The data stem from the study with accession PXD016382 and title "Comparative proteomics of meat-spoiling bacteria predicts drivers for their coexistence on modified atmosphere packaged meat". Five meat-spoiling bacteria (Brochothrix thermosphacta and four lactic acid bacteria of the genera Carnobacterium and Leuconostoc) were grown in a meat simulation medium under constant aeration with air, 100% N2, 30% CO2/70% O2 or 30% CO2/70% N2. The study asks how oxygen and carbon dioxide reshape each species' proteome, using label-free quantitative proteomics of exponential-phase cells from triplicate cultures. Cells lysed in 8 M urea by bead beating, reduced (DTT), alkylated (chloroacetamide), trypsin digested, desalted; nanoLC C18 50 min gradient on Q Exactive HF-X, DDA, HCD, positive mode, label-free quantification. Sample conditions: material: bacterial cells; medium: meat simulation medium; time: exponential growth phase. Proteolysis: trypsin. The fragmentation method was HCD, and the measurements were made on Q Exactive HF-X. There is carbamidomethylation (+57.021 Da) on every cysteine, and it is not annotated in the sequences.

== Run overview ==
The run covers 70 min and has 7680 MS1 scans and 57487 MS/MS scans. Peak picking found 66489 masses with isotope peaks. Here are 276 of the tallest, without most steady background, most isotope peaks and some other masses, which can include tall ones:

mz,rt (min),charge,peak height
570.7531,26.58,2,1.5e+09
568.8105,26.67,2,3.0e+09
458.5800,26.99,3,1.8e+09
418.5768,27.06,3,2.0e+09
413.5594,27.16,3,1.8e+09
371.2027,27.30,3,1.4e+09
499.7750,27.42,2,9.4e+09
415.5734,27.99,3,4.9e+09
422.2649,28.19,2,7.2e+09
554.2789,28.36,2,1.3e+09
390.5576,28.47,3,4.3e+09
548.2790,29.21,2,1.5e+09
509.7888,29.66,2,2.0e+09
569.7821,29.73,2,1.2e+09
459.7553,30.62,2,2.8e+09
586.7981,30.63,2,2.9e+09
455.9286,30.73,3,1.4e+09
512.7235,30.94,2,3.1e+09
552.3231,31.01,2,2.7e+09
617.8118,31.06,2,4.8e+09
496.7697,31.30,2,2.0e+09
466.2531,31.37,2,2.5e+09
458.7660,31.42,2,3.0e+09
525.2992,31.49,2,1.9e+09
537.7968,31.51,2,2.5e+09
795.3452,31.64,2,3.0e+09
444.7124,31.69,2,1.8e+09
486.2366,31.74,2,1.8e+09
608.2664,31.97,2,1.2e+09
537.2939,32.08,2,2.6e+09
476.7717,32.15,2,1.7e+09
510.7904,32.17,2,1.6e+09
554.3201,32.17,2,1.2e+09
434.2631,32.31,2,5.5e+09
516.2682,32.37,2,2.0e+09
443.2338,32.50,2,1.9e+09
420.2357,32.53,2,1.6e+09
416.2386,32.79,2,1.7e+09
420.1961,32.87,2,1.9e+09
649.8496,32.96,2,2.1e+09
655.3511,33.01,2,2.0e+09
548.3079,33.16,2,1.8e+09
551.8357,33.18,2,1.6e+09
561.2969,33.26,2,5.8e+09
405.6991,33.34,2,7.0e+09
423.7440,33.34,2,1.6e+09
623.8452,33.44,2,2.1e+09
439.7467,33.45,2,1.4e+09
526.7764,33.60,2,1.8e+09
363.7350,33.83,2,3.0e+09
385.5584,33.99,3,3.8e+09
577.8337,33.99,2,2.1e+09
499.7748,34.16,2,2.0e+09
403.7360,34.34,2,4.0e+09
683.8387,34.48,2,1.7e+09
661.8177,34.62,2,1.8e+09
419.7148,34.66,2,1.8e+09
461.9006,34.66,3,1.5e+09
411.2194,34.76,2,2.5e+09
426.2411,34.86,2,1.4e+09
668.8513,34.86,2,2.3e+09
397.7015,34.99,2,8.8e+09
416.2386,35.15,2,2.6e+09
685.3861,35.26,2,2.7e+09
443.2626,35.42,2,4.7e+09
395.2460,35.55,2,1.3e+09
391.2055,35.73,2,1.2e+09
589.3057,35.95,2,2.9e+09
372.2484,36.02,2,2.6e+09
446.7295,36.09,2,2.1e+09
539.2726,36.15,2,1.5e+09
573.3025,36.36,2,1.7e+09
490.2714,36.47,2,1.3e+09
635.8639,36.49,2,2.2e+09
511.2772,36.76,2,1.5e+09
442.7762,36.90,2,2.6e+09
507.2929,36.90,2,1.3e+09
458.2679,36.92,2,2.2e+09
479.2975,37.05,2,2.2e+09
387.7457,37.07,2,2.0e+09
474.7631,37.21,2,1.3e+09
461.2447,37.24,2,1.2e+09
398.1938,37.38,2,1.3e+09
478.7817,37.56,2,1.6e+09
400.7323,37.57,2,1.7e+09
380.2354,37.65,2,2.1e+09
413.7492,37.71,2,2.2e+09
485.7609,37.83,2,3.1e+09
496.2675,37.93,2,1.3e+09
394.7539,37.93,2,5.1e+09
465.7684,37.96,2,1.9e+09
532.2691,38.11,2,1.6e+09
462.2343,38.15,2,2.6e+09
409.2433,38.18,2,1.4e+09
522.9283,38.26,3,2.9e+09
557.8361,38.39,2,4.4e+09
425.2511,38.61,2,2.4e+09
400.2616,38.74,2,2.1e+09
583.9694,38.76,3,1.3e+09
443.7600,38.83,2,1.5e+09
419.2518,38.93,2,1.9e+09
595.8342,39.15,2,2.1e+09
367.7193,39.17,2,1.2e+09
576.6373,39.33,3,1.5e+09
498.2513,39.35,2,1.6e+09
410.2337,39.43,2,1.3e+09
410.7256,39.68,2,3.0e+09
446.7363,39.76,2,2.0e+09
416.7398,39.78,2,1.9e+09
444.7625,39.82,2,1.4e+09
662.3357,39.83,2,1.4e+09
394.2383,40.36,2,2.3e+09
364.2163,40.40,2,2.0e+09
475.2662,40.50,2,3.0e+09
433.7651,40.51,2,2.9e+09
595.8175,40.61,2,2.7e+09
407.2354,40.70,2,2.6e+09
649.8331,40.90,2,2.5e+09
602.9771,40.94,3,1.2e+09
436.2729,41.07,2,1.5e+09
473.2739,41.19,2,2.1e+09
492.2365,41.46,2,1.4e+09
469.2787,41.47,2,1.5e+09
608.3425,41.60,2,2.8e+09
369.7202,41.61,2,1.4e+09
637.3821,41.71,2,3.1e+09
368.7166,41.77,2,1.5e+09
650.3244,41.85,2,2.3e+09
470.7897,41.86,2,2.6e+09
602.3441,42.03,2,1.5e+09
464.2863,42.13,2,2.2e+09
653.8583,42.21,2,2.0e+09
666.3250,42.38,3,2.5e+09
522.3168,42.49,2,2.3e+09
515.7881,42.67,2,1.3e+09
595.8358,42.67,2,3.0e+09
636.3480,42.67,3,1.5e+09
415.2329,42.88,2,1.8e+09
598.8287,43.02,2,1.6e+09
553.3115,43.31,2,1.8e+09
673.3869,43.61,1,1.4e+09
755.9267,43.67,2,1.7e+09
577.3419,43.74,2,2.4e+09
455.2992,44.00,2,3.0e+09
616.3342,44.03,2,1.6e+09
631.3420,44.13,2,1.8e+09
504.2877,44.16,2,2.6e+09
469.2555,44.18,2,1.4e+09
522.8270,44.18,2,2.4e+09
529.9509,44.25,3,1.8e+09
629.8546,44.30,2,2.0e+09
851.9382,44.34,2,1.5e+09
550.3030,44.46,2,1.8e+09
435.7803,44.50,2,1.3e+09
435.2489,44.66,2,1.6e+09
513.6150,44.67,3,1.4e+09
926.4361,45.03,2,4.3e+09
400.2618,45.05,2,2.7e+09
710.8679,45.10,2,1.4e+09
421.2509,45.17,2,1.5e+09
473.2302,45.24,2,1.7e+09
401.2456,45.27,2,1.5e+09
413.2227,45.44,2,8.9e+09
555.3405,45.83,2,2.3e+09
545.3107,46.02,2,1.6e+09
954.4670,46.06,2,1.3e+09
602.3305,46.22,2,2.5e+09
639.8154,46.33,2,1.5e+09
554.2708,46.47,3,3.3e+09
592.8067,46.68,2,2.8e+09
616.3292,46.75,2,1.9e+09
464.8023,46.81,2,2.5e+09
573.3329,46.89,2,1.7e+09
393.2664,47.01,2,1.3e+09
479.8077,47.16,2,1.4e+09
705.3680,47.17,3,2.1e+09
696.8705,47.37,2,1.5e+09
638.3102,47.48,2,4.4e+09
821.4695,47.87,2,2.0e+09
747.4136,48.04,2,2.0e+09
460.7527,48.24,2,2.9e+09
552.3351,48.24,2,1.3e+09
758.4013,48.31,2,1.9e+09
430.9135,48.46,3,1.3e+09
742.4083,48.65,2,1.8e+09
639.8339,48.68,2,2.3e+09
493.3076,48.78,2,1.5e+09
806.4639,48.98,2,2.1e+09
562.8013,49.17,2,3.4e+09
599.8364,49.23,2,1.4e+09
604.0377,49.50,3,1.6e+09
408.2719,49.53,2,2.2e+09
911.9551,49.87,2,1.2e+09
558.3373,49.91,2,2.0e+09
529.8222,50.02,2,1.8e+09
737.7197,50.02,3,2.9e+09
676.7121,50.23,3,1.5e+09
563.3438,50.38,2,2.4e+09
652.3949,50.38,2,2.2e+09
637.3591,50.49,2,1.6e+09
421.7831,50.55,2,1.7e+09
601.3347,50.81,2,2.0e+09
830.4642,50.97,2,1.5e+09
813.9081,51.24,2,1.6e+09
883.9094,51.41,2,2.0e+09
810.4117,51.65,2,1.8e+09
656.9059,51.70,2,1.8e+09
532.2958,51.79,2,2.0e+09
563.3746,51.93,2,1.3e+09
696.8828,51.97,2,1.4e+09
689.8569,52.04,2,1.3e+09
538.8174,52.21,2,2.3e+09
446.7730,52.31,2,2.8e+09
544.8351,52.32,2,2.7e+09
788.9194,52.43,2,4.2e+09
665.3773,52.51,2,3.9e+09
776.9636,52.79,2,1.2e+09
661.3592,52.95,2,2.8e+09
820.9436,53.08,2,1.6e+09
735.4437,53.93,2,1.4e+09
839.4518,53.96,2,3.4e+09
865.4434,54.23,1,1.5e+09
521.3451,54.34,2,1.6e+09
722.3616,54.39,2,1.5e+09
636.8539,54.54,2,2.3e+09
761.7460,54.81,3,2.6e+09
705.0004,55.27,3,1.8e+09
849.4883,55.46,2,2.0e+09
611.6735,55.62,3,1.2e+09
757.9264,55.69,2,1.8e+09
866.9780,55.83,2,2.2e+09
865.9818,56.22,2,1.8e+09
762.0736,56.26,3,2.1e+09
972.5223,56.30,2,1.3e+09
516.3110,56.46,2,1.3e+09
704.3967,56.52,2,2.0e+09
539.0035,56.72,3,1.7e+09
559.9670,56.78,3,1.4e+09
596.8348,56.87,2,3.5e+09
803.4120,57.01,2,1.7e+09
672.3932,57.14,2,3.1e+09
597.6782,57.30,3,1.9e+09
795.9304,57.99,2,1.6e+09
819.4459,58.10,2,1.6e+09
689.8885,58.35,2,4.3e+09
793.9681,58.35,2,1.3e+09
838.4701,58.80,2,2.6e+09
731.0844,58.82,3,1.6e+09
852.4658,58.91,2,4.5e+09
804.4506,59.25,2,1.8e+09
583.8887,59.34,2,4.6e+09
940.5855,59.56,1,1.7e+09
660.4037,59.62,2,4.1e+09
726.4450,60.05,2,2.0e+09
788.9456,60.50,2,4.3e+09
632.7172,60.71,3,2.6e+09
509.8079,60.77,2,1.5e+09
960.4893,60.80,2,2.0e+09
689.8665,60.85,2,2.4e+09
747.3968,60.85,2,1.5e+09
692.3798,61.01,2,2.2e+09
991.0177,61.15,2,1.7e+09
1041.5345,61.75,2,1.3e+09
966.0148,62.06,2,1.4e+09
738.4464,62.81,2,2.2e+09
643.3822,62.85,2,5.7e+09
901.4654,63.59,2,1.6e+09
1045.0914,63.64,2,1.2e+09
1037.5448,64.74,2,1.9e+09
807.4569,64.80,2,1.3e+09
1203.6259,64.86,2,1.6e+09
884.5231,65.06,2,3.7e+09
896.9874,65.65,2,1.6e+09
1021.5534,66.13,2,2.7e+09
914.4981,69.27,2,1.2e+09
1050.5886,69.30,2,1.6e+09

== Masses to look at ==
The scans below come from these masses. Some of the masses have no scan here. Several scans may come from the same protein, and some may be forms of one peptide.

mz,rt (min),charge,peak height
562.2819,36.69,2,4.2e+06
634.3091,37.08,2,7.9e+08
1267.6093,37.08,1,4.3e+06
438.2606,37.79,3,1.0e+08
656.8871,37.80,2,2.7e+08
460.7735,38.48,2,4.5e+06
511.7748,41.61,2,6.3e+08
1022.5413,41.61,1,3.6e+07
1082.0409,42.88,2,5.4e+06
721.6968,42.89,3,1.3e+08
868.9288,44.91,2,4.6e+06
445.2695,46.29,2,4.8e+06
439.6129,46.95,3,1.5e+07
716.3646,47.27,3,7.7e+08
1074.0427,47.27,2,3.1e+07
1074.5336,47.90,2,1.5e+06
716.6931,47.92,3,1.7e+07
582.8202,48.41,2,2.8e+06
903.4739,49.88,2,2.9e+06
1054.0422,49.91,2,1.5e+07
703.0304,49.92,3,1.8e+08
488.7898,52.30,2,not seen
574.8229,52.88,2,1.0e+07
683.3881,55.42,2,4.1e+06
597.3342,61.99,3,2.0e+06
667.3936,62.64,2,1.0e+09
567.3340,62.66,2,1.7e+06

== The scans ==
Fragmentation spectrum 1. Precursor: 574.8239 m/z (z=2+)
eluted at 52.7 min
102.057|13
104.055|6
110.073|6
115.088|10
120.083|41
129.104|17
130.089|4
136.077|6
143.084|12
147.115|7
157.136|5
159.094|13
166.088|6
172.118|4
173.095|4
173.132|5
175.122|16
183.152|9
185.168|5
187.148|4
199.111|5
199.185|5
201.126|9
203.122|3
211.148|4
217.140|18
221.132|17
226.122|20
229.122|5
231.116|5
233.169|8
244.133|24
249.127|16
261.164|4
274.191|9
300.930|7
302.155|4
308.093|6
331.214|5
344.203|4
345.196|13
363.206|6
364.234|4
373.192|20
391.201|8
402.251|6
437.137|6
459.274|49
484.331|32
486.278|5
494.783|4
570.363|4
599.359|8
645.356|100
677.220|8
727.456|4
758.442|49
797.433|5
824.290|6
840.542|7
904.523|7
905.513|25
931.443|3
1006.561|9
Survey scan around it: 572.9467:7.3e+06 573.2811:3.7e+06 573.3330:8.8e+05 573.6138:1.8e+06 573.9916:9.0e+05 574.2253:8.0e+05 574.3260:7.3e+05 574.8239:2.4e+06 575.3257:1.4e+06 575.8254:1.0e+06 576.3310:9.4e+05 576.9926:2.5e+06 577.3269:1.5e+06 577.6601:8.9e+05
Top hit: AATFIWGAGVR
Probability: 0.99
Next best: none found
Source protein: Putative NAD-disulfide oxidoreductase (BTBSAS_220014, A0A2X0S4Y5)
Fragment assignments:
a2	115.088
imm. F	120.083
b2	143.084
imm. W	159.094
AT internal	173.095
y1	175.122
TF-CO internal	221.132
b3-H2O	226.122
TF-H2O internal	231.116
FI-CO internal	233.169
b3	244.133
TF internal	249.127
FI internal	261.164
y2	274.191
y3	331.214
a4	363.206
b4-H2O	373.192
b4	391.201
y4	402.251
y5	459.274
b5-H2O	486.278
y9-H2O^2	494.783
y6	645.356
y7	758.442
y8	905.513
y9	1006.561

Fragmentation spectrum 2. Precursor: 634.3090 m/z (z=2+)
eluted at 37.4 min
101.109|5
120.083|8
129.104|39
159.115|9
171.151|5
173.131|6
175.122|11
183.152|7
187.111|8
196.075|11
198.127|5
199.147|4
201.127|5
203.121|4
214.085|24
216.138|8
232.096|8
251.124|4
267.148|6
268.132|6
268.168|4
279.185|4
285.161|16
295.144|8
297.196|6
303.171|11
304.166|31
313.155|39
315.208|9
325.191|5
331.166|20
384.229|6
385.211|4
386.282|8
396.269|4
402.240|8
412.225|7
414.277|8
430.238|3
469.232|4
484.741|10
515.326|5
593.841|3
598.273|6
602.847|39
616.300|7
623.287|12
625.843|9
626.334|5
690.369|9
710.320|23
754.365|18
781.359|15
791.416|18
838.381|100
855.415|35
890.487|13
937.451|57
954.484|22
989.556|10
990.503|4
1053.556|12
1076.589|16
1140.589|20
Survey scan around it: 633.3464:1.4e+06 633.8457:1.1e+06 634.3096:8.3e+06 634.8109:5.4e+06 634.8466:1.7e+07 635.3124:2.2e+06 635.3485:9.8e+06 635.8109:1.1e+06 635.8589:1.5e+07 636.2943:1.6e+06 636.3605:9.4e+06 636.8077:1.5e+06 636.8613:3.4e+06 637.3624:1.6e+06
Top hit: GSSVVGASGFDER
Probability: 0.99
Next best: none found
Source protein: Putative NAD-disulfide oxidoreductase (BTBSAS_220014, A0A2X0S4Y5)
Fragment assignments:
imm. F	120.083
SV-CO internal	159.115
VV-CO internal	171.151
y1	175.122
SV internal	187.111
VV internal	199.147
b3-H2O	214.085
b3	232.096
a4	303.171
y2	304.166
b4-H2O	313.155
b4	331.166
a5	402.240
b5-H2O	412.225
b5	430.238
y9^2	469.232
y5	623.287
y6	710.320
y7	781.359
y8	838.381
y9	937.451
Apparently also in the isolation window: KSVVTGVEM[+15.9949]FR (2+, m/z 634.85): b2 216.138, b3 315.208, b4 414.277, b5 515.326, y4 598.273, y6 754.365, y7 855.415, y8 954.484, y9 1053.556, y10 1140.589

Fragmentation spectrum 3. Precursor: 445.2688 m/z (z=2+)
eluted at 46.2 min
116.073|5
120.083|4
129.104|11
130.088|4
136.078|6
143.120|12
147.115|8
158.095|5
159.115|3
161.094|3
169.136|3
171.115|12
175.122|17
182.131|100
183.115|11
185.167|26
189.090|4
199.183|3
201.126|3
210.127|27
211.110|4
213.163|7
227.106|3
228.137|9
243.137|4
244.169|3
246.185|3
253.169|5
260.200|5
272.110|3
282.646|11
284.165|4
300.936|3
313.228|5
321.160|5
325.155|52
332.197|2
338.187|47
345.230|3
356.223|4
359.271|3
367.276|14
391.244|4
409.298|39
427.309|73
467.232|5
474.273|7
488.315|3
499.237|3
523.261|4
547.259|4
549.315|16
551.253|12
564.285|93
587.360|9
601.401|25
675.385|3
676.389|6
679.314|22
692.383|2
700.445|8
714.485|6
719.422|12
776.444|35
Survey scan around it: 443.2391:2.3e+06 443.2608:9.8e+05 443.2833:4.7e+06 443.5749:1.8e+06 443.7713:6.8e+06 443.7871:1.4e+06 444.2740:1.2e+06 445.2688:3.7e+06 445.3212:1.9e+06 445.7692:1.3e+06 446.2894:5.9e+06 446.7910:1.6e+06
Top hit: LGGIGTMLK
Probability: 0.99
Next best: none found
Source protein: Putative NAD-disulfide oxidoreductase (BTBSAS_220014, A0A2X0S4Y5)
Fragment assignments:
y1-H2O	129.104
y1-NH3	130.088
a2	143.120
y1	147.115
b2	171.115
b3-H2O	210.127
b3	228.137
y2	260.200
y3	391.244
y5	549.315
y7	719.422
y8	776.444

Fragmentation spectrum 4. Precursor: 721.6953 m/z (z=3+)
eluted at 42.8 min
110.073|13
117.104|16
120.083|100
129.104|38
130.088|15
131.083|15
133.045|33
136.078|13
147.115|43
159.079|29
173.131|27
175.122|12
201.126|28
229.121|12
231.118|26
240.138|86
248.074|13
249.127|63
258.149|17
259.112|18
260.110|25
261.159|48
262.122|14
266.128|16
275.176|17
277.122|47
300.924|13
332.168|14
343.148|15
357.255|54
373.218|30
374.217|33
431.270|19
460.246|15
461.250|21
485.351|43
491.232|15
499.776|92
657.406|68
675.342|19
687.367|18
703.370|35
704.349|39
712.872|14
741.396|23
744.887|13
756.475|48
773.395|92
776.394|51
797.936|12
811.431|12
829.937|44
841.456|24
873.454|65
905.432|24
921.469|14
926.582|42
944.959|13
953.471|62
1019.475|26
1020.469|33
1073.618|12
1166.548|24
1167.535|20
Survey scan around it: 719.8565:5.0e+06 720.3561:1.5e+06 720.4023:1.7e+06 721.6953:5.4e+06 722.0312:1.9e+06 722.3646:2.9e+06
Top hit: GTVCSLGDNDAM[+15.9949]GLVGDKPLK
Probability: 0.99
Next best: none found
Source protein: Putative NAD-disulfide oxidoreductase (BTBSAS_220014, A0A2X0S4Y5)
Fragment assignments:
y1-H2O	129.104
y1-NH3	130.088
a2	131.083
imm. C(cam)	133.045
y1	147.115
b2	159.079
b3-H2O	240.138
b3	258.149
y3	357.255
y4	485.351
y6	657.406
y13^2	687.367
y15-CH4SO^2	741.396
y14^2	744.887
y7	756.475
y15^2	773.395
y16-CH4SO^2	797.936
y16^2	829.937
y17-CH4SO^2	841.456
y17^2	873.454
y18-CH4SO^2	921.469
y9	926.582
y18-NH3^2	944.959
y18^2	953.471
y10	1073.618

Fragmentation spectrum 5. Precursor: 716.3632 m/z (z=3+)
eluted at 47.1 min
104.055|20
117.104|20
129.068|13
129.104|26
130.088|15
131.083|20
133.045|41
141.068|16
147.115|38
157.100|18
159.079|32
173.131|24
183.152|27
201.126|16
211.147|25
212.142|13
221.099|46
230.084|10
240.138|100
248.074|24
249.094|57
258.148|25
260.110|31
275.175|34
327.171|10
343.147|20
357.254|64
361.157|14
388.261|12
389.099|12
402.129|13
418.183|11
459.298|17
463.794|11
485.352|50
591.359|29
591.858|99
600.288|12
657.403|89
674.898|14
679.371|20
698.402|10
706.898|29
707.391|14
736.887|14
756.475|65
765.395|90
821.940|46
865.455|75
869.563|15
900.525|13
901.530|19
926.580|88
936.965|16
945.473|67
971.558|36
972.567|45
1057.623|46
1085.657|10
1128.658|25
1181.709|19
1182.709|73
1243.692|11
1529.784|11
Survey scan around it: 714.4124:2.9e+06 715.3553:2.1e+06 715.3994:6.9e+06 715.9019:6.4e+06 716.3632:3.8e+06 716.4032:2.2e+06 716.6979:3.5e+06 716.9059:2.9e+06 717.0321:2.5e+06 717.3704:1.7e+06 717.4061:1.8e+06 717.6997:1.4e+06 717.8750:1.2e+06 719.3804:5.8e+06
Against scan 4, the neutral mass is about 16.00 Da lighter. Shared peaks include scan 4's b2, b3, y1, y3, y4, y6, y7 and y9. Moved by the same mass, divided by the ion's charge: that scan's y10 to 1057.623, y13^2 to 679.371, y14^2 to 736.887, y15^2 to 765.395, y16^2 to 821.940.
Top hit: GTVCSLGDNDAMGLVGDKPLK
Probability: 0.99
Next best: none found
Source protein: Putative NAD-disulfide oxidoreductase (BTBSAS_220014, A0A2X0S4Y5)
Fragment assignments:
imm. M	104.055
y1-H2O	129.104
y1-NH3	130.088
a2	131.083
imm. C(cam)	133.045
b2-H2O	141.068
y1	147.115
VG internal	157.100
b2	159.079
TV-CO internal	173.131
PL-CO internal	183.152
TV internal	201.126
PL internal	211.147
b3-H2O	240.138
CS internal	248.074
b3	258.148
VC internal	260.110
TVC-H2O internal	343.147
y3	357.254
TVC internal	361.157
GDND internal	402.129
b4	418.183
y9^2	463.794
y4	485.352
b6-H2O	600.288
y6	657.403
y13^2	679.371
y14^2	736.887
y7	756.475
y15^2	765.395
y16^2	821.940
y17^2	865.455
y8	869.563
y9	926.580
y18-NH3^2	936.965
y18^2	945.473
y10	1057.623
y11	1128.658
y12	1243.692
y15	1529.784
Apparently also in the isolation window: M[+15.9949]TPLAEQALALQK (2+, m/z 715.40): b2 249.094, y2 275.175, y3 388.261, y4 459.298, y8 900.525, y11 1181.709

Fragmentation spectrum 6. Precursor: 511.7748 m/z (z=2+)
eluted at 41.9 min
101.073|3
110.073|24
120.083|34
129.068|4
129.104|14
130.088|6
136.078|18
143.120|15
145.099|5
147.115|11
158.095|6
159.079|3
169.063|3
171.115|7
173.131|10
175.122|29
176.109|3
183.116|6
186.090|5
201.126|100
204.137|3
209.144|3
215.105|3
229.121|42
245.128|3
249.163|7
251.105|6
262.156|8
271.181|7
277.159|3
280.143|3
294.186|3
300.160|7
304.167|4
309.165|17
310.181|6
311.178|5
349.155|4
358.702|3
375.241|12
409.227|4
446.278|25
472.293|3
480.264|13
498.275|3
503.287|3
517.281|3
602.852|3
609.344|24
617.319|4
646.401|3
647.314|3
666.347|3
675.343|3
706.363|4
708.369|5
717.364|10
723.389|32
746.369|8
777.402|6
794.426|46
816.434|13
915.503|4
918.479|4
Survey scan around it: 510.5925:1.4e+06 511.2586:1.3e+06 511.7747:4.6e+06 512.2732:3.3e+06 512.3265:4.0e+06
Top hit: DLANYAISR
Probability: 0.99
Next best: none found
Source protein: Putative NAD-disulfide oxidoreductase (BTBSAS_220014, A0A2X0S4Y5)
Fragment assignments:
imm. Y	136.078
y1-NH3	158.095
y1	175.122
AN internal	186.090
a2	201.126
b2	229.121
y2-NH3	245.128
y2	262.156
b3	300.160
ANY internal	349.155
y3	375.241
y4	446.278
y5	609.344
y6-NH3	706.363
y6	723.389
y7-NH3	777.402
y7	794.426

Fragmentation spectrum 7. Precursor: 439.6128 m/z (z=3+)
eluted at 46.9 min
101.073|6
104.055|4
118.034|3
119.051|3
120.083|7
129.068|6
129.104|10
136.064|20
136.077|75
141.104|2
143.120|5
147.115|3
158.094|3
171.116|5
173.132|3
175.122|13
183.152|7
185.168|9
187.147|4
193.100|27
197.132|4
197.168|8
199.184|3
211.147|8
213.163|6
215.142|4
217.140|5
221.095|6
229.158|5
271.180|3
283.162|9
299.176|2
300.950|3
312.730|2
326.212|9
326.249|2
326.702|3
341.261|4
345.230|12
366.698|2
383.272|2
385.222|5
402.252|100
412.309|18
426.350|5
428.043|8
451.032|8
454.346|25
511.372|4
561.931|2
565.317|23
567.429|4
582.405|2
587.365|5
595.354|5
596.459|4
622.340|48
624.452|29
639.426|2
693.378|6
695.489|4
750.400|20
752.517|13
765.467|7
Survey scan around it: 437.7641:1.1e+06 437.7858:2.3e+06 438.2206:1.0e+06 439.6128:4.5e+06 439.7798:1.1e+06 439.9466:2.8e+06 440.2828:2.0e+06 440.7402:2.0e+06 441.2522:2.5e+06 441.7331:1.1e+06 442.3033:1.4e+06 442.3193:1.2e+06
Top hit: KIVILGAGYGGLR
Probability: 0.99
Next best: none found
Source protein: Putative NAD-disulfide oxidoreductase (BTBSAS_220014, A0A2X0S4Y5)
Fragment assignments:
GA-CO internal	101.073
GA internal	129.068
imm. Y	136.077
LG-CO internal	143.120
y1-NH3	158.094
LG internal	171.116
y1	175.122
IV-CO internal	185.168
GY-CO internal	193.100
IV internal	213.163
GY internal	221.095
y2-NH3	271.180
y5^2	283.162
LGAG internal	299.176
b6^2	312.730
IVI internal	326.249
b3	341.261
y3	345.230
VILG internal	383.272
y4-NH3	385.222
y4	402.252
a4	426.350
b4	454.346
y5	565.317
b5	567.429
a6	596.459
y6	622.340
b6	624.452
y7	693.378
b7	695.489
y8	750.400
b8	752.517

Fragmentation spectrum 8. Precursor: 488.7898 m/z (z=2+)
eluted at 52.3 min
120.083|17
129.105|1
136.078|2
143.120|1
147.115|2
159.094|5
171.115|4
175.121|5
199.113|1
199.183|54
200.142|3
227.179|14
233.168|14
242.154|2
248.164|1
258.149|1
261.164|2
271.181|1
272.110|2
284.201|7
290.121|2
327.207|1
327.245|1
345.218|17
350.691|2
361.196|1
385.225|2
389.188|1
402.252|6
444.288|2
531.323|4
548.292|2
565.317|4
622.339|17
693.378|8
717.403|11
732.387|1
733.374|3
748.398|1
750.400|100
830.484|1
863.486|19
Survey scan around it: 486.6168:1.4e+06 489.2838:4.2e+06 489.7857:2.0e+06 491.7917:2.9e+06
Compared with scan 7, this peptide measures about 340.25 Da lighter. Shared peaks include that scan's y1, y4, y5, y6, y7 and y8. Shifted by that mass: scan 7's b5 to 227.179 (b2 here), b6 to 284.201 (b3 here).
Top hit: ILGAGYGGLR
Probability: 0.99
Next best: none found
Source protein: Putative NAD-disulfide oxidoreductase (BTBSAS_220014, A0A2X0S4Y5)
Fragment assignments:
imm. Y	136.078
LG-CO internal	143.120
LG internal	171.115
y1	175.121
a2	199.183
b2	227.179
LGA internal	242.154
y2-NH3	271.181
b3	284.201
y4-NH3	385.225
y4	402.252
y5-NH3	548.292
y5	565.317
y6	622.339
y7	693.378
y8-NH3	733.374
y8	750.400
y9	863.486

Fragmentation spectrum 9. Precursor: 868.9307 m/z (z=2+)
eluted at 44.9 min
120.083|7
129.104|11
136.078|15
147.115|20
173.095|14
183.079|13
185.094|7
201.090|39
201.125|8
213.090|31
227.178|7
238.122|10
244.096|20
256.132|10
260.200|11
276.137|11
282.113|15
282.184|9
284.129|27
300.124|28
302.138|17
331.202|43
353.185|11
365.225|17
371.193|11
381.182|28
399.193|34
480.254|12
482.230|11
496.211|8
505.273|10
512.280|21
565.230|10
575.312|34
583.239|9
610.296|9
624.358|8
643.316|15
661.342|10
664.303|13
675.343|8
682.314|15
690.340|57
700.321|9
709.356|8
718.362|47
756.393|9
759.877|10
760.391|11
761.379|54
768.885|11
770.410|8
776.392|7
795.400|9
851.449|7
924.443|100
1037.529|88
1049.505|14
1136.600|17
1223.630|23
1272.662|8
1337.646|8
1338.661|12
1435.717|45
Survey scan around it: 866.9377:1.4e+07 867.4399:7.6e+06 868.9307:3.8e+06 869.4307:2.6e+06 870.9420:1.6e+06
Top hit: EATPDSVIYADGEELK
Probability: 0.99
Next best: none found
Source protein: Putative NAD-disulfide oxidoreductase (BTBSAS_220014, A0A2X0S4Y5)
Fragment assignments:
y1-H2O	129.104
imm. Y	136.078
y1	147.115
a2	173.095
b2-H2O	183.079
PD-CO internal	185.094
b2	201.090
PD internal	213.090
ADG internal	244.096
y2	260.200
PDS-H2O internal	282.113
b3-H2O	284.129
PDS internal	300.124
b3	302.138
b4-H2O	381.182
b4	399.193
b5-H2O	496.211
PDSVI internal	512.280
y5	575.312
b6-H2O	583.239
PDSVIY internal	675.343
b7-H2O	682.314
y6	690.340
b7	700.321
y13-H2O^2	709.356
y13^2	718.362
y14-H2O^2	759.877
y7	761.379
y14^2	768.885
b8-H2O	795.400
y8	924.443
y9	1037.529
y10	1136.600
y11	1223.630
y12	1338.661
y13	1435.717

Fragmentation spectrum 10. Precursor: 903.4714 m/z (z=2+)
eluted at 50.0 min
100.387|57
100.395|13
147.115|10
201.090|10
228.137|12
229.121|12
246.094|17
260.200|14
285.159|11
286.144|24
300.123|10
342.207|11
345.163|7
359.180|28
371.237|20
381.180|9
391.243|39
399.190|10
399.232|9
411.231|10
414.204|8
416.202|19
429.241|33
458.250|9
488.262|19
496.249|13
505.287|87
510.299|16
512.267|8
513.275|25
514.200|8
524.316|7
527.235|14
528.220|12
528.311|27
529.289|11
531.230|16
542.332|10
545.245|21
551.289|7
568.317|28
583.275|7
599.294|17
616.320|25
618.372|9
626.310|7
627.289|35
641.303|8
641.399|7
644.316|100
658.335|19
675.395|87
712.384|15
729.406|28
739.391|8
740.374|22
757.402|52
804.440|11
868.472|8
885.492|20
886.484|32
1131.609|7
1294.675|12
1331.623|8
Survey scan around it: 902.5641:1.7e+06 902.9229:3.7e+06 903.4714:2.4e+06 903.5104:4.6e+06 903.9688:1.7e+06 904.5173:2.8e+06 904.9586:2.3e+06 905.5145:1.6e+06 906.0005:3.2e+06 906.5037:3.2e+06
Top hit: PDSVIYADGEELKEIK
Probability: 0.50
Next best: none found
Source protein: Putative NAD-disulfide oxidoreductase (BTBSAS_220014, A0A2X0S4Y5), if the peptide is right
Fragment assignments:
y1	147.115
y2	260.200
b3	300.123
y3-H2O	371.237
b4-H2O	381.180
b4	399.190
b5	512.267
y10	1131.609
y11	1294.675

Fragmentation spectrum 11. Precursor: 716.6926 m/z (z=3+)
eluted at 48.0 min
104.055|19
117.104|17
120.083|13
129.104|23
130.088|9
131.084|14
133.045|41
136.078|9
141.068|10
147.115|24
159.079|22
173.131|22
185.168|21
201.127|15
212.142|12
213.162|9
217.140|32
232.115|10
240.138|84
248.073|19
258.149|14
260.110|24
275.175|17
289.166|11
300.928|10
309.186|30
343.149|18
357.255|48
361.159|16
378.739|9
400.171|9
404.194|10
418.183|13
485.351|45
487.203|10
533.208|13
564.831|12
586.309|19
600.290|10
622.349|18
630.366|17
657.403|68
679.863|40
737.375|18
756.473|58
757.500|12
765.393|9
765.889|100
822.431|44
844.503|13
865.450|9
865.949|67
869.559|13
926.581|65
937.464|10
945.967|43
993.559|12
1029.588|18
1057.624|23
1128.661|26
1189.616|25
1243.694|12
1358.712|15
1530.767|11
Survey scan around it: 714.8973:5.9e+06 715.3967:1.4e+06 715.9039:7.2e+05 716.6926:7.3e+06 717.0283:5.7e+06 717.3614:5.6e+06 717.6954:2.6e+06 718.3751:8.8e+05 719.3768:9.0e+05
Relative to scan 5, this peptide measures about 0.99 Da heavier. The peaks in common include scan 5's y4, y6, y7, y8, y9, y10, y11 and y12. Moved by the same mass, divided by the ion's charge: scan 5's y13^2 to 679.863, y14^2 to 737.375, y15 to 1530.767, y15^2 to 765.889, y16^2 to 822.431.
Top hit: GTVCSLGDN[+0.9840]DAMGLVGDKPLK
Probability: 0.99
Next best: none found
Source protein: Putative NAD-disulfide oxidoreductase (BTBSAS_220014, A0A2X0S4Y5)
Fragment assignments:
imm. M	104.055
y1-H2O	129.104
y1-NH3	130.088
a2	131.084
imm. C(cam)	133.045
b2-H2O	141.068
y1	147.115
b2	159.079
TV-CO internal	173.131
LV-CO internal	185.168
TV internal	201.127
LV internal	213.162
VC-CO internal	232.115
b3-H2O	240.138
CS internal	248.073
b3	258.149
VC internal	260.110
TVC-H2O internal	343.149
y3	357.255
TVC internal	361.159
y7^2	378.739
b4-H2O	400.171
b4	418.183
y4	485.351
b5-H2O	487.203
y11^2	564.831
b6-H2O	600.290
y12^2	622.349
y6	657.403
y13^2	679.863
y14^2	737.375
y7	756.473
y15^2	765.889
y16^2	822.431
y17^2	865.949
y8	869.559
y9	926.581
y18^2	945.967
y10	1057.624
y11	1128.661
y12	1243.694
y13	1358.712
y15	1530.767

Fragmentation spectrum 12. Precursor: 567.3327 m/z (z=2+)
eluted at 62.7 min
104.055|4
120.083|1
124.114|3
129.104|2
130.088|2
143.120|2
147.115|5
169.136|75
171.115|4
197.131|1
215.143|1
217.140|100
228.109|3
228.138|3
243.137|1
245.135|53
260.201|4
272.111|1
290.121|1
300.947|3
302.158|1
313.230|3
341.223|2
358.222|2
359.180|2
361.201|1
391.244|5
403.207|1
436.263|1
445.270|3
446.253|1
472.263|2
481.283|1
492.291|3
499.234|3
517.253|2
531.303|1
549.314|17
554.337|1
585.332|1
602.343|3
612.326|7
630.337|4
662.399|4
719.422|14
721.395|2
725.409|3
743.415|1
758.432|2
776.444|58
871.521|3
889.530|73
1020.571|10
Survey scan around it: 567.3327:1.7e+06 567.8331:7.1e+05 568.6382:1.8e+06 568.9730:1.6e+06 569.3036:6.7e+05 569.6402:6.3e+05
Relative to scan 3, this peptide measures about 244.13 Da heavier. Recurring here: scan 3's y1, y2, y3, y5, y7 and y8. Moved by the same mass: scan 3's b3 to 472.263 (b5 here).
Top hit: LMLGGIGTMLK
Probability: 0.99
Next best: none found
Source protein: Putative NAD-disulfide oxidoreductase (BTBSAS_220014, A0A2X0S4Y5)
Fragment assignments:
imm. M	104.055
y1-H2O	129.104
y1-NH3	130.088
LG-CO internal	143.120
y1	147.115
LG internal	171.115
a2	217.140
LGG internal	228.138
b2	245.135
y2	260.201
GTM-H2O internal	272.111
GTM internal	290.121
MLG internal	302.158
LGGI internal	341.223
b3	358.222
MLGG internal	359.180
y3	391.244
IGTM internal	403.207
y9-H2O^2	436.263
y9^2	445.270
b5	472.263
y4	492.291
y5-H2O	531.303
y5	549.314
y6	662.399
y7	719.422
b8-H2O	725.409
y8-H2O	758.432
y8	776.444
y9-H2O	871.521
y9	889.530
y10	1020.571

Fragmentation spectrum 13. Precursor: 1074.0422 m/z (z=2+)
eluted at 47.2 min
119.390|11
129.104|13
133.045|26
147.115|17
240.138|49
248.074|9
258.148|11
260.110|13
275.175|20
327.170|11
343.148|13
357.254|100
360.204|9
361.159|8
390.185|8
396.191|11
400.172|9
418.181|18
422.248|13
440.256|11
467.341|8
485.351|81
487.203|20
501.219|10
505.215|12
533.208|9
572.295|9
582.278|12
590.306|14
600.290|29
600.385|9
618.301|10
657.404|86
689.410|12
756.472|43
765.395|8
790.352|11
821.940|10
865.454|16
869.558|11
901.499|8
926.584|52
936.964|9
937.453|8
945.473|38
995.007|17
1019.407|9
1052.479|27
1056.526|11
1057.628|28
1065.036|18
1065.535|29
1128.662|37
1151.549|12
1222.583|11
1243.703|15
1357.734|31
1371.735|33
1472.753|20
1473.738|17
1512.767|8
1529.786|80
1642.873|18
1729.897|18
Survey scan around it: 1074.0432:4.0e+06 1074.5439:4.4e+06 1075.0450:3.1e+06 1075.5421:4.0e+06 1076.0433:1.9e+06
The same neutral mass as scan 5, at another charge and at about the same time. Shared peaks include scan 5's y9, y10, y11, y15, y15^2, y16^2, y17^2 and y18^2.
Top hit: GTVCSLGDNDAMGLVGDKPLK
Probability: 0.99
Next best: none found
Source protein: Putative NAD-disulfide oxidoreductase (BTBSAS_220014, A0A2X0S4Y5)
Fragment assignments:
y1-H2O	129.104
imm. C(cam)	133.045
y1	147.115
b3-H2O	240.138
CS internal	248.074
b3	258.148
VC internal	260.110
TVC-H2O internal	343.148
y3	357.254
TVC internal	361.159
a4	390.185
b4-H2O	400.172
b4	418.181
y4-H2O	467.341
y4	485.351
b5-H2O	487.203
b5	505.215
a6	590.306
b6-H2O	600.290
y5	600.385
b6	618.301
y6	657.404
y7	756.472
y15^2	765.395
b8	790.352
y16^2	821.940
y17^2	865.454
y8	869.558
y9	926.584
y18-NH3^2	936.964
y18^2	945.473
y19^2	995.007
y10	1057.628
p-H2O^2	1065.036
p-NH3^2	1065.535
y11	1128.662
y13	1357.734
y14	1472.753
y15-NH3	1512.767
y15	1529.786
y16	1642.873
y17	1729.897

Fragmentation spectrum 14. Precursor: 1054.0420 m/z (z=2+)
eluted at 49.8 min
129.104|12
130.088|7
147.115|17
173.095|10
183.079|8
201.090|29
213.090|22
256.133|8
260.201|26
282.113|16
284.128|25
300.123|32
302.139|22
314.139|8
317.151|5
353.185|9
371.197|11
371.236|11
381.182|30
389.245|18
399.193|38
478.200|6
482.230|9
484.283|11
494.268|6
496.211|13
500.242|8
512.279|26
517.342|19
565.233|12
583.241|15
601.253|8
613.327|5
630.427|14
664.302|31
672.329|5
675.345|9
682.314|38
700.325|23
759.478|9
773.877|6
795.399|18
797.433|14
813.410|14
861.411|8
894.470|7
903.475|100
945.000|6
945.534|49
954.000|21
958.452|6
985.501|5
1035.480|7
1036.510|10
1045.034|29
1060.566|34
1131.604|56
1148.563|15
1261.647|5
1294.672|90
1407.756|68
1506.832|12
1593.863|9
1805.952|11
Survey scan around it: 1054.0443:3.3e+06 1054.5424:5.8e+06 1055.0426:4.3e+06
Compared with scan 9, this peptide measures about 370.22 Da heavier. Shared peaks include scan 9's b2, b3, b4, b7, y1 and y2. Shifted by that mass: scan 9's y5 to 945.534 (y8 here), y6 to 1060.566 (y9 here), y7 to 1131.604 (y10 here), y8 to 1294.672 (y11 here), y9 to 1407.756 (y12 here).
Top hit: EATPDSVIYADGEELKEIK
Probability: 0.99
Next best: none found
Source protein: Putative NAD-disulfide oxidoreductase (BTBSAS_220014, A0A2X0S4Y5)
Fragment assignments:
y1-H2O	129.104
y1-NH3	130.088
y1	147.115
a2	173.095
b2-H2O	183.079
b2	201.090
PD internal	213.090
y2	260.201
PDS-H2O internal	282.113
b3-H2O	284.128
PDS internal	300.123
b3	302.139
TPD internal	314.139
a4	371.197
y3-H2O	371.236
b4-H2O	381.182
y3	389.245
b4	399.193
b5-H2O	496.211
PDSVI internal	512.279
y4	517.342
b6-H2O	583.241
b6	601.253
y5	630.427
a7	672.329
PDSVIY internal	675.345
b7-H2O	682.314
b7	700.325
y6	759.478
b8-H2O	795.399
y14^2	797.433
b8	813.410
y16-H2O^2	894.470
y16^2	903.475
y17-H2O^2	945.000
y8	945.534
y17^2	954.000
p-H2O^2	1045.034
y9	1060.566
y10	1131.604
y11	1294.672
y12	1407.756
y13	1506.832
y14	1593.863
y16	1805.952

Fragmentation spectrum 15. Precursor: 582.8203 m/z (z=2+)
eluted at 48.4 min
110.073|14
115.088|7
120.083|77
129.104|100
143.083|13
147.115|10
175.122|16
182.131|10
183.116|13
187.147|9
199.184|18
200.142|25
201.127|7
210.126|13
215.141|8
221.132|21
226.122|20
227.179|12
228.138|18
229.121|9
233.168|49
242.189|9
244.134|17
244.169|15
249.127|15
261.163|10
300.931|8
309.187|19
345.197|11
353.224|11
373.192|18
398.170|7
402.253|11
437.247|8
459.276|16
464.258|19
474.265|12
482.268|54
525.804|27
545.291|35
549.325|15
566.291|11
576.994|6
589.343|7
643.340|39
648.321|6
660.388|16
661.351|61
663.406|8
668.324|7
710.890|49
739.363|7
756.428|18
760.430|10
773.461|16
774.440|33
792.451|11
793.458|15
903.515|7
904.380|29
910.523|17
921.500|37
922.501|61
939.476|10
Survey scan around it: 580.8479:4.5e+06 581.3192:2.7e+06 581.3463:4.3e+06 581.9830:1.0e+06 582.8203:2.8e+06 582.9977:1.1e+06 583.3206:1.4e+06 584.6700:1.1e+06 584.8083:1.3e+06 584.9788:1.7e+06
Against scan 1, this peptide measures about 15.99 Da heavier. Recurring here: scan 1's b2, b3, y1, y4 and y5. Shifted by that mass: that scan's y6 to 661.351, y7 to 774.440, y8 to 921.500.
Top hit: AATFIW[+15.9949]GAGVR
Probability: 0.90
Next best: none found
Source protein: Putative NAD-disulfide oxidoreductase (BTBSAS_220014, A0A2X0S4Y5)
Fragment assignments:
a2	115.088
imm. F	120.083
b2	143.083
y1	175.122
b3-H2O	226.122
AGV internal	228.138
b3	244.134
b4-H2O	373.192
y4	402.253
y5	459.276
y6	661.351
y7	774.440
y8	921.500

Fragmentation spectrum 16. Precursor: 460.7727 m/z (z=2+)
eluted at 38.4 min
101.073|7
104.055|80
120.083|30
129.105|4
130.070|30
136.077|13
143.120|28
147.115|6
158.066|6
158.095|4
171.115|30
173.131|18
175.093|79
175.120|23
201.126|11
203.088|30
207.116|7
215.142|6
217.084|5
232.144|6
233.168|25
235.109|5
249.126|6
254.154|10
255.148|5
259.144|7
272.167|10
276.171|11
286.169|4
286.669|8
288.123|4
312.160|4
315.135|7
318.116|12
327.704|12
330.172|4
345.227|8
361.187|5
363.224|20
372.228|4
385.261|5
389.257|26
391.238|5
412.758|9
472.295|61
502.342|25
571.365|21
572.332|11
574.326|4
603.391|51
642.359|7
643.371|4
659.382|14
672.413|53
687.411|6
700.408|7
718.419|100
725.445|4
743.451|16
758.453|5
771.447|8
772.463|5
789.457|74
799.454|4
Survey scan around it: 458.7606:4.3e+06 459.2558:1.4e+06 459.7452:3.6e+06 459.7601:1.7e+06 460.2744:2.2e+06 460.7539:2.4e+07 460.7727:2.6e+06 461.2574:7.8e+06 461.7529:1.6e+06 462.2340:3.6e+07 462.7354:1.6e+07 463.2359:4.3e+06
Top hit: FIQDAVVK at M+1
Probability: 0.35
Next best: none found
Source protein: Putative NAD-disulfide oxidoreductase (BTBSAS_220014, A0A2X0S4Y5), if the peptide is right
Fragment assignments:
imm. F	120.083
y1	147.115
a2	233.168
y6	659.382
y7	772.463

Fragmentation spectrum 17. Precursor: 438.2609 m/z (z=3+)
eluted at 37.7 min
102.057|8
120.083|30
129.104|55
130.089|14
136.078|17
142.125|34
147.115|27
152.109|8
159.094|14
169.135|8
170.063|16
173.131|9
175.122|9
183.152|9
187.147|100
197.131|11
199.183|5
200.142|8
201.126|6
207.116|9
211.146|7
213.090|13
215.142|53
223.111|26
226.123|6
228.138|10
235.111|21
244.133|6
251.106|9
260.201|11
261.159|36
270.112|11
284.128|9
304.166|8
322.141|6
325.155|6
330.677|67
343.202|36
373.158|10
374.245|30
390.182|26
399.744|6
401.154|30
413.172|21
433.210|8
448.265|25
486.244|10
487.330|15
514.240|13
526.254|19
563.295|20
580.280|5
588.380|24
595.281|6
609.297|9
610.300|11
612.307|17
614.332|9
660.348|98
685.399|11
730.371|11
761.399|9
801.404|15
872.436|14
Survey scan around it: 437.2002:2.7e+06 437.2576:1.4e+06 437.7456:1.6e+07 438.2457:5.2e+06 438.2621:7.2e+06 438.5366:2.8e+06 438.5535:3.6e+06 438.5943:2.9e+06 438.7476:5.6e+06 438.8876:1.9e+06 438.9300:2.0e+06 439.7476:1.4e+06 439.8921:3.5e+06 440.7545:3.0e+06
Top hit: AKPDAEITIINK
Probability: 0.99
Next best: none found
Source protein: Putative NAD-disulfide oxidoreductase (BTBSAS_220014, A0A2X0S4Y5)
Fragment assignments:
imm. E	102.057
y1-H2O	129.104
y1-NH3	130.089
y1	147.115
b2	200.142
y2-NH3	244.133
y2	261.159
y3	374.245
y4	487.330
y5	588.380
b6-NH3	595.281
b6	612.307

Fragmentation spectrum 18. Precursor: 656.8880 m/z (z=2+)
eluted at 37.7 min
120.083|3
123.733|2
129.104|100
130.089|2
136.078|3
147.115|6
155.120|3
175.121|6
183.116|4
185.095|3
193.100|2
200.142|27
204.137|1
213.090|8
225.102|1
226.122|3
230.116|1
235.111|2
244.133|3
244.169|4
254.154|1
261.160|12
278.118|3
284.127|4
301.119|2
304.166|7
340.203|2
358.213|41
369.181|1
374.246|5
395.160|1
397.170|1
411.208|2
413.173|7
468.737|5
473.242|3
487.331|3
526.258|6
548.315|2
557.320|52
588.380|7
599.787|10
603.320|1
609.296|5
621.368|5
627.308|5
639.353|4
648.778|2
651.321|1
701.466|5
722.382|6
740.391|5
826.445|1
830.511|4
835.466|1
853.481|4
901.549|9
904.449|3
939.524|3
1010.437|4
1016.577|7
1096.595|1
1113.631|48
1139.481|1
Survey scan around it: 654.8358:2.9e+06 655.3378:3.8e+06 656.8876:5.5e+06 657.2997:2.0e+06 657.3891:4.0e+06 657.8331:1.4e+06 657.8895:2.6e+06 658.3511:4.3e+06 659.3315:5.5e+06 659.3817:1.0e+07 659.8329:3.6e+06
Same neutral mass as scan 17, in a different charge state and at about the same time. Recurring here: that scan's b2, y1, y2, y3, y4 and y5.
Top hit: AKPDAEITIINK
Probability: 0.99
Next best: none found
Source protein: Putative NAD-disulfide oxidoreductase (BTBSAS_220014, A0A2X0S4Y5)
Fragment assignments:
y1-H2O	129.104
y1-NH3	130.089
y1	147.115
b2-NH3	183.116
PD-CO internal	185.095
b2	200.142
PD internal	213.090
y2-NH3	244.133
y2	261.160
PDA internal	284.127
y3	374.246
PDAE internal	413.173
y4	487.331
PDAEI internal	526.258
y10-H2O^2	548.315
y10^2	557.320
y5	588.380
y11^2	621.368
PDAEIT internal	627.308
y6	701.466
b8	826.445
y7	830.511
y8	901.549
b9	939.524
y9	1016.577
y10-NH3	1096.595
y10	1113.631

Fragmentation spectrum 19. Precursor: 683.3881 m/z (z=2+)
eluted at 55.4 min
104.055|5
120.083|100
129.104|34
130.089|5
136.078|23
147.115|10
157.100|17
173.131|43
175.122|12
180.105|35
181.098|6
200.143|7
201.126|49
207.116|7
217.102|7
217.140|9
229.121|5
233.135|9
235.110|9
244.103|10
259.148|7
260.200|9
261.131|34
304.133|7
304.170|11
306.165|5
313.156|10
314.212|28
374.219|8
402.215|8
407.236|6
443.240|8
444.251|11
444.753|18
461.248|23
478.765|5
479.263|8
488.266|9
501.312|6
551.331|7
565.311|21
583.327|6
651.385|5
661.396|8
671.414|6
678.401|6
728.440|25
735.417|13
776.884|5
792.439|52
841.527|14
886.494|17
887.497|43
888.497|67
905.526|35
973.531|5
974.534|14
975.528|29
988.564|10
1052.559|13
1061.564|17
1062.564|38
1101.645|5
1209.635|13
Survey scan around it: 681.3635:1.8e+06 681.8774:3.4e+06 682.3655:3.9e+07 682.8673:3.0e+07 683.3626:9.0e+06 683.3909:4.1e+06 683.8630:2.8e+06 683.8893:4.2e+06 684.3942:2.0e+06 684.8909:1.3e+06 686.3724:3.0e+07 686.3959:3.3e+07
Top hit: SILM[+15.9949]LGGIGTM[+15.9949]LK
Probability: 0.99
Next best: none found
Source protein: Putative NAD-disulfide oxidoreductase (BTBSAS_220014, A0A2X0S4Y5)
Fragment assignments:
imm. M	104.055
y1-H2O	129.104
y1-NH3	130.089
y1	147.115
a2	173.131
b2	201.126
LM[+15.9949]-CO internal	233.135
y2	260.200
LM[+15.9949] internal	261.131
b3	314.212
ILM[+15.9949] internal	374.219
y3	407.236
b4-H2O	443.240
y9-NH3^2	444.753
b4	461.248
y5-CH4SO	501.312
y11-CH4SO^2	551.331
y5	565.311
y11^2	583.327
p-CH4SO^2	651.385
y7-CH4SO	671.414
y6	678.401
y8-CH4SO	728.440
y7	735.417
y8	792.439
y9-CH4SO	841.527
y9-NH3	888.497
y9	905.526
y10-CH4SO	988.564
y10	1052.559
y11-CH4SO	1101.645

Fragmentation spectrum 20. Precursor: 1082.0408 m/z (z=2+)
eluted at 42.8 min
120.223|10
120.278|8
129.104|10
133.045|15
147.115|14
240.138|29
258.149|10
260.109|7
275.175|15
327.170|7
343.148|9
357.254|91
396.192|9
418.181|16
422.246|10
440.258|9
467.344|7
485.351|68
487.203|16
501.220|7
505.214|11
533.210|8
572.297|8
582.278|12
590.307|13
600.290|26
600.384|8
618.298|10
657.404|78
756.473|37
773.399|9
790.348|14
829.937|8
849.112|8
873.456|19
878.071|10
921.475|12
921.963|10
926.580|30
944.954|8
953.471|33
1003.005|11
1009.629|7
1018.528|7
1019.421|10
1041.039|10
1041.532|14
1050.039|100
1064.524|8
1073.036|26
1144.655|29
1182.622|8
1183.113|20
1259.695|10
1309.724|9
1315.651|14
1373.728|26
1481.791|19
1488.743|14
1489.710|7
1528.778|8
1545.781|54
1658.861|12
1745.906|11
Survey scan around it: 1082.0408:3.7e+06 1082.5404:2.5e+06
Same neutral mass as scan 4, at another charge and at about the same time. Recurring here: that scan's y4, y6, y7, y9, y15^2, y16^2, y17^2 and y18^2.
Top hit: GTVCSLGDNDAM[+15.9949]GLVGDKPLK
Probability: 0.99
Next best: none found
Source protein: Putative NAD-disulfide oxidoreductase (BTBSAS_220014, A0A2X0S4Y5)
Fragment assignments:
y1-H2O	129.104
imm. C(cam)	133.045
y1	147.115
b3-H2O	240.138
b3	258.149
VC internal	260.109
y3	357.254
b4	418.181
y4-H2O	467.344
y4	485.351
b5-H2O	487.203
b5	505.214
a6	590.307
b6-H2O	600.290
y5	600.384
b6	618.298
y6	657.404
y7	756.473
y15^2	773.399
b8	790.348
y16^2	829.937
y17^2	873.456
y18-CH4SO^2	921.475
y9	926.580
y18-NH3^2	944.954
y18^2	953.471
y19^2	1003.005
b10	1019.421
p-CH4SO^2	1050.039
p-H2O^2	1073.036
y11	1144.655
y12	1259.695
y13-CH4SO	1309.724
y13	1373.728
y15	1545.781
y16	1658.861
y17	1745.906

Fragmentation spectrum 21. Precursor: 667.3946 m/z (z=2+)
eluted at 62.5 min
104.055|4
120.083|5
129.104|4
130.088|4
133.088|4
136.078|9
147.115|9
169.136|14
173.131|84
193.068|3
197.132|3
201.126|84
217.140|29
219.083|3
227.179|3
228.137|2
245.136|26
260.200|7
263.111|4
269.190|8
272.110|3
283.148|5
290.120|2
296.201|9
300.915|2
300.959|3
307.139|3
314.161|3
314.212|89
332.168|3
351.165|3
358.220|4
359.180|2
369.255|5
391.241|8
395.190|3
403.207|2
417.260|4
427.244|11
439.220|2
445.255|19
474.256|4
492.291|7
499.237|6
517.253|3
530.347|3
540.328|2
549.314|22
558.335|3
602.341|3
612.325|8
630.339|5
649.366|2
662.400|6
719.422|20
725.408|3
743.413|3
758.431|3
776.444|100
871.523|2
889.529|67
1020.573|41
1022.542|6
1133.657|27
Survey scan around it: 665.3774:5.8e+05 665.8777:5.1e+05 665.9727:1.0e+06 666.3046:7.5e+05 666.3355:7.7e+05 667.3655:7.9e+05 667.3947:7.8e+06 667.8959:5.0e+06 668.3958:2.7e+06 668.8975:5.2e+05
Against scan 19, this peptide measures about 31.99 Da lighter. The peaks in common include scan 19's b2, b3, y1 and y2. Moved by the same mass: that scan's y10 to 1020.573.
Top hit: SILMLGGIGTMLK
Probability: 0.99
Next best: none found
Source protein: Putative NAD-disulfide oxidoreductase (BTBSAS_220014, A0A2X0S4Y5)
Fragment assignments:
imm. M	104.055
y1-H2O	129.104
y1-NH3	130.088
y1	147.115
a2	173.131
b2	201.126
LM-CO internal	217.140
IL internal	227.179
LGG internal	228.137
LM internal	245.136
y2	260.200
GTM-H2O internal	272.110
GTM internal	290.120
b3-H2O	296.201
b3	314.212
ILM internal	358.220
MLGG internal	359.180
y3	391.241
IGTM internal	403.207
a4	417.260
b4-H2O	427.244
b4	445.255
y4	492.291
a5	530.347
b5-H2O	540.328
y5	549.314
b5	558.335
y6	662.400
y7	719.422
y8-H2O	758.431
y8	776.444
y9-H2O	871.523
y9	889.529
y10	1020.573
y11	1133.657

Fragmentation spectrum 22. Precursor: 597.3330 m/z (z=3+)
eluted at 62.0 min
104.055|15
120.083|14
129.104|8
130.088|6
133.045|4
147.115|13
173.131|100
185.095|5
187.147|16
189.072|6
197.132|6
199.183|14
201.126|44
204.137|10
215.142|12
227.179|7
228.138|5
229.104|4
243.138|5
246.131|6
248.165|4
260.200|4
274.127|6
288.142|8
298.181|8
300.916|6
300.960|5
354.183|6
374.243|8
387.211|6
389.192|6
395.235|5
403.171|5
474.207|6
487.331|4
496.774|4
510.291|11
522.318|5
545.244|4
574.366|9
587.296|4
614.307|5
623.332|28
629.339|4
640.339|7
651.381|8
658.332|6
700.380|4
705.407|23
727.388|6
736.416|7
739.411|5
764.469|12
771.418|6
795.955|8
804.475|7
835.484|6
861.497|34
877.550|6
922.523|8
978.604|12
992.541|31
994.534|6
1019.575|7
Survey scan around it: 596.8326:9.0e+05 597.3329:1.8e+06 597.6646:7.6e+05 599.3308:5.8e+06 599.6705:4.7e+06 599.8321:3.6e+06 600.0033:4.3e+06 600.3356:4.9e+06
Top hit: IICIEAAPSVLPMFTK
Probability: 0.99
Next best: none found
Source protein: Putative NAD-disulfide oxidoreductase (BTBSAS_220014, A0A2X0S4Y5)
Fragment assignments:
imm. M	104.055
imm. F	120.083
y1-H2O	129.104
y1-NH3	130.088
imm. C(cam)	133.045
y1	147.115
a2	199.183
b2	227.179
y2	248.165
b3	387.211
y3	395.235
CIE internal	403.171
CIEA internal	474.207
y9^2	510.291
y5	623.332
b5	629.339
b6	700.380
y6	736.416
b7	771.418
y7	835.484
y8	922.523
y9	1019.575
Apparently also in the isolation window: SIMGVMSLGIGK (2+, m/z 596.83): b2 201.126, y2 204.137, y4 374.243, b4 389.192, y5 487.331, y6 574.366, y7 705.407, y8 804.475, y9 861.497, y10 992.541

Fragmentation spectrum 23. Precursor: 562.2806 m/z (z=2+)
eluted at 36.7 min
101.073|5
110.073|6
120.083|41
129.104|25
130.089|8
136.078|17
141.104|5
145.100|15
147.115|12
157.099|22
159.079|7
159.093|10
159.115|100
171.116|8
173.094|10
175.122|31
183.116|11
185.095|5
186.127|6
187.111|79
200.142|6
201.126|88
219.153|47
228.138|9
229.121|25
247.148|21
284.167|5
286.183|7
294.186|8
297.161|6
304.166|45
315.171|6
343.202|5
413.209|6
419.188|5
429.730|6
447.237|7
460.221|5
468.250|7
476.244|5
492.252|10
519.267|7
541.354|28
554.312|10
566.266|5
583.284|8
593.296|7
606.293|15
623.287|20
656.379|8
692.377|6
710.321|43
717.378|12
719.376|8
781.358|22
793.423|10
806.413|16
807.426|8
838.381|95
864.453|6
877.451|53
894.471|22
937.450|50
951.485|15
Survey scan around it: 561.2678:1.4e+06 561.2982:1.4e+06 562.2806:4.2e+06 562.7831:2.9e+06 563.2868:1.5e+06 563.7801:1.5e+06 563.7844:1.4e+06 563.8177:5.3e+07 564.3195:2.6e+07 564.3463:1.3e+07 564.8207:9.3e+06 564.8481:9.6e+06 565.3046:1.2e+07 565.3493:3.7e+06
Compared with scan 2, this peptide measures about 144.06 Da lighter. Shared peaks include scan 2's y1, y2, y5, y6, y7, y8 and y9. Moved by the same mass: scan 2's b4 to 187.111 (b2 here), b5 to 286.183 (b3 here).
Top hit: SVVGASGFDER
Probability: 0.99
Next best: none found
Source protein: Putative NAD-disulfide oxidoreductase (BTBSAS_220014, A0A2X0S4Y5)
Fragment assignments:
imm. F	120.083
VG-CO internal	129.104
VG internal	157.099
AS internal	159.079
a2	159.115
y1	175.122
b2	187.111
VGA internal	228.138
b3	286.183
y2	304.166
VGAS internal	315.171
b4	343.202
y9-H2O^2	460.221
y4	566.266
y5	623.287
y6	710.321
y7	781.358
y8	838.381
y9	937.450

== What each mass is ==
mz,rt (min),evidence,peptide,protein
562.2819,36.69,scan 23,SVVGASGFDER,Putative NAD-disulfide oxidoreductase (A0A2X0S4Y5)
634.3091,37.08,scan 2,GSSVVGASGFDER,Putative NAD-disulfide oxidoreductase (A0A2X0S4Y5)
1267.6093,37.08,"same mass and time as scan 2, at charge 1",GSSVVGASGFDER,Putative NAD-disulfide oxidoreductase (A0A2X0S4Y5)
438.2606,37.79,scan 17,AKPDAEITIINK,Putative NAD-disulfide oxidoreductase (A0A2X0S4Y5)
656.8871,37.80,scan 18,AKPDAEITIINK,Putative NAD-disulfide oxidoreductase (A0A2X0S4Y5)
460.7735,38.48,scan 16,FIQDAVVK at M+1 (only a guess),"Putative NAD-disulfide oxidoreductase (A0A2X0S4Y5), if the peptide is right"
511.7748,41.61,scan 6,DLANYAISR,Putative NAD-disulfide oxidoreductase (A0A2X0S4Y5)
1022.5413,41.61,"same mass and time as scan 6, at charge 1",DLANYAISR,Putative NAD-disulfide oxidoreductase (A0A2X0S4Y5)
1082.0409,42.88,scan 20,GTVCSLGDNDAM[+15.9949]GLVGDKPLK,Putative NAD-disulfide oxidoreductase (A0A2X0S4Y5)
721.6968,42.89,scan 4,GTVCSLGDNDAM[+15.9949]GLVGDKPLK,Putative NAD-disulfide oxidoreductase (A0A2X0S4Y5)
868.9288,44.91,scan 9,EATPDSVIYADGEELK,Putative NAD-disulfide oxidoreductase (A0A2X0S4Y5)
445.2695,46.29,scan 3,LGGIGTMLK,Putative NAD-disulfide oxidoreductase (A0A2X0S4Y5)
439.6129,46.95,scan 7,KIVILGAGYGGLR,Putative NAD-disulfide oxidoreductase (A0A2X0S4Y5)
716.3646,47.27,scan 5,GTVCSLGDNDAMGLVGDKPLK,Putative NAD-disulfide oxidoreductase (A0A2X0S4Y5)
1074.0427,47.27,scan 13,GTVCSLGDNDAMGLVGDKPLK,Putative NAD-disulfide oxidoreductase (A0A2X0S4Y5)
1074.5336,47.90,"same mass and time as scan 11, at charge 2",GTVCSLGDN[+0.9840]DAMGLVGDKPLK,Putative NAD-disulfide oxidoreductase (A0A2X0S4Y5)
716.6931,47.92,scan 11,GTVCSLGDN[+0.9840]DAMGLVGDKPLK,Putative NAD-disulfide oxidoreductase (A0A2X0S4Y5)
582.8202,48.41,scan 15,AATFIW[+15.9949]GAGVR,Putative NAD-disulfide oxidoreductase (A0A2X0S4Y5)
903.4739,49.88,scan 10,PDSVIYADGEELKEIK (uncertain),"Putative NAD-disulfide oxidoreductase (A0A2X0S4Y5), if the peptide is right"
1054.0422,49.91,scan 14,EATPDSVIYADGEELKEIK,Putative NAD-disulfide oxidoreductase (A0A2X0S4Y5)
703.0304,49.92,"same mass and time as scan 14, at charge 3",EATPDSVIYADGEELKEIK,Putative NAD-disulfide oxidoreductase (A0A2X0S4Y5)
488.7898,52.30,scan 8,ILGAGYGGLR,Putative NAD-disulfide oxidoreductase (A0A2X0S4Y5)
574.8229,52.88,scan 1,AATFIWGAGVR,Putative NAD-disulfide oxidoreductase (A0A2X0S4Y5)
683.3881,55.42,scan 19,SILM[+15.9949]LGGIGTM[+15.9949]LK,Putative NAD-disulfide oxidoreductase (A0A2X0S4Y5)
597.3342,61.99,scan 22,IICIEAAPSVLPMFTK,Putative NAD-disulfide oxidoreductase (A0A2X0S4Y5)
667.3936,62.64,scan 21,SILMLGGIGTMLK,Putative NAD-disulfide oxidoreductase (A0A2X0S4Y5)
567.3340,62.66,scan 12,LMLGGIGTMLK,Putative NAD-disulfide oxidoreductase (A0A2X0S4Y5)

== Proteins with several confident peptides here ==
- Scans 1, 2, 3, 4, 5, 6, 7, 8, 9, 11, 12, 13, 14, 15, 17, 18, 19, 20, 21, 22 and 23: 14 peptides of Putative NAD-disulfide oxidoreductase (BTBSAS_220014, A0A2X0S4Y5). These scans cover residues 5-17, 25-36, 191-215, 231-273, 345-365 and 380-392 of its 400 residues. Scans 10 and 16 may belong here too.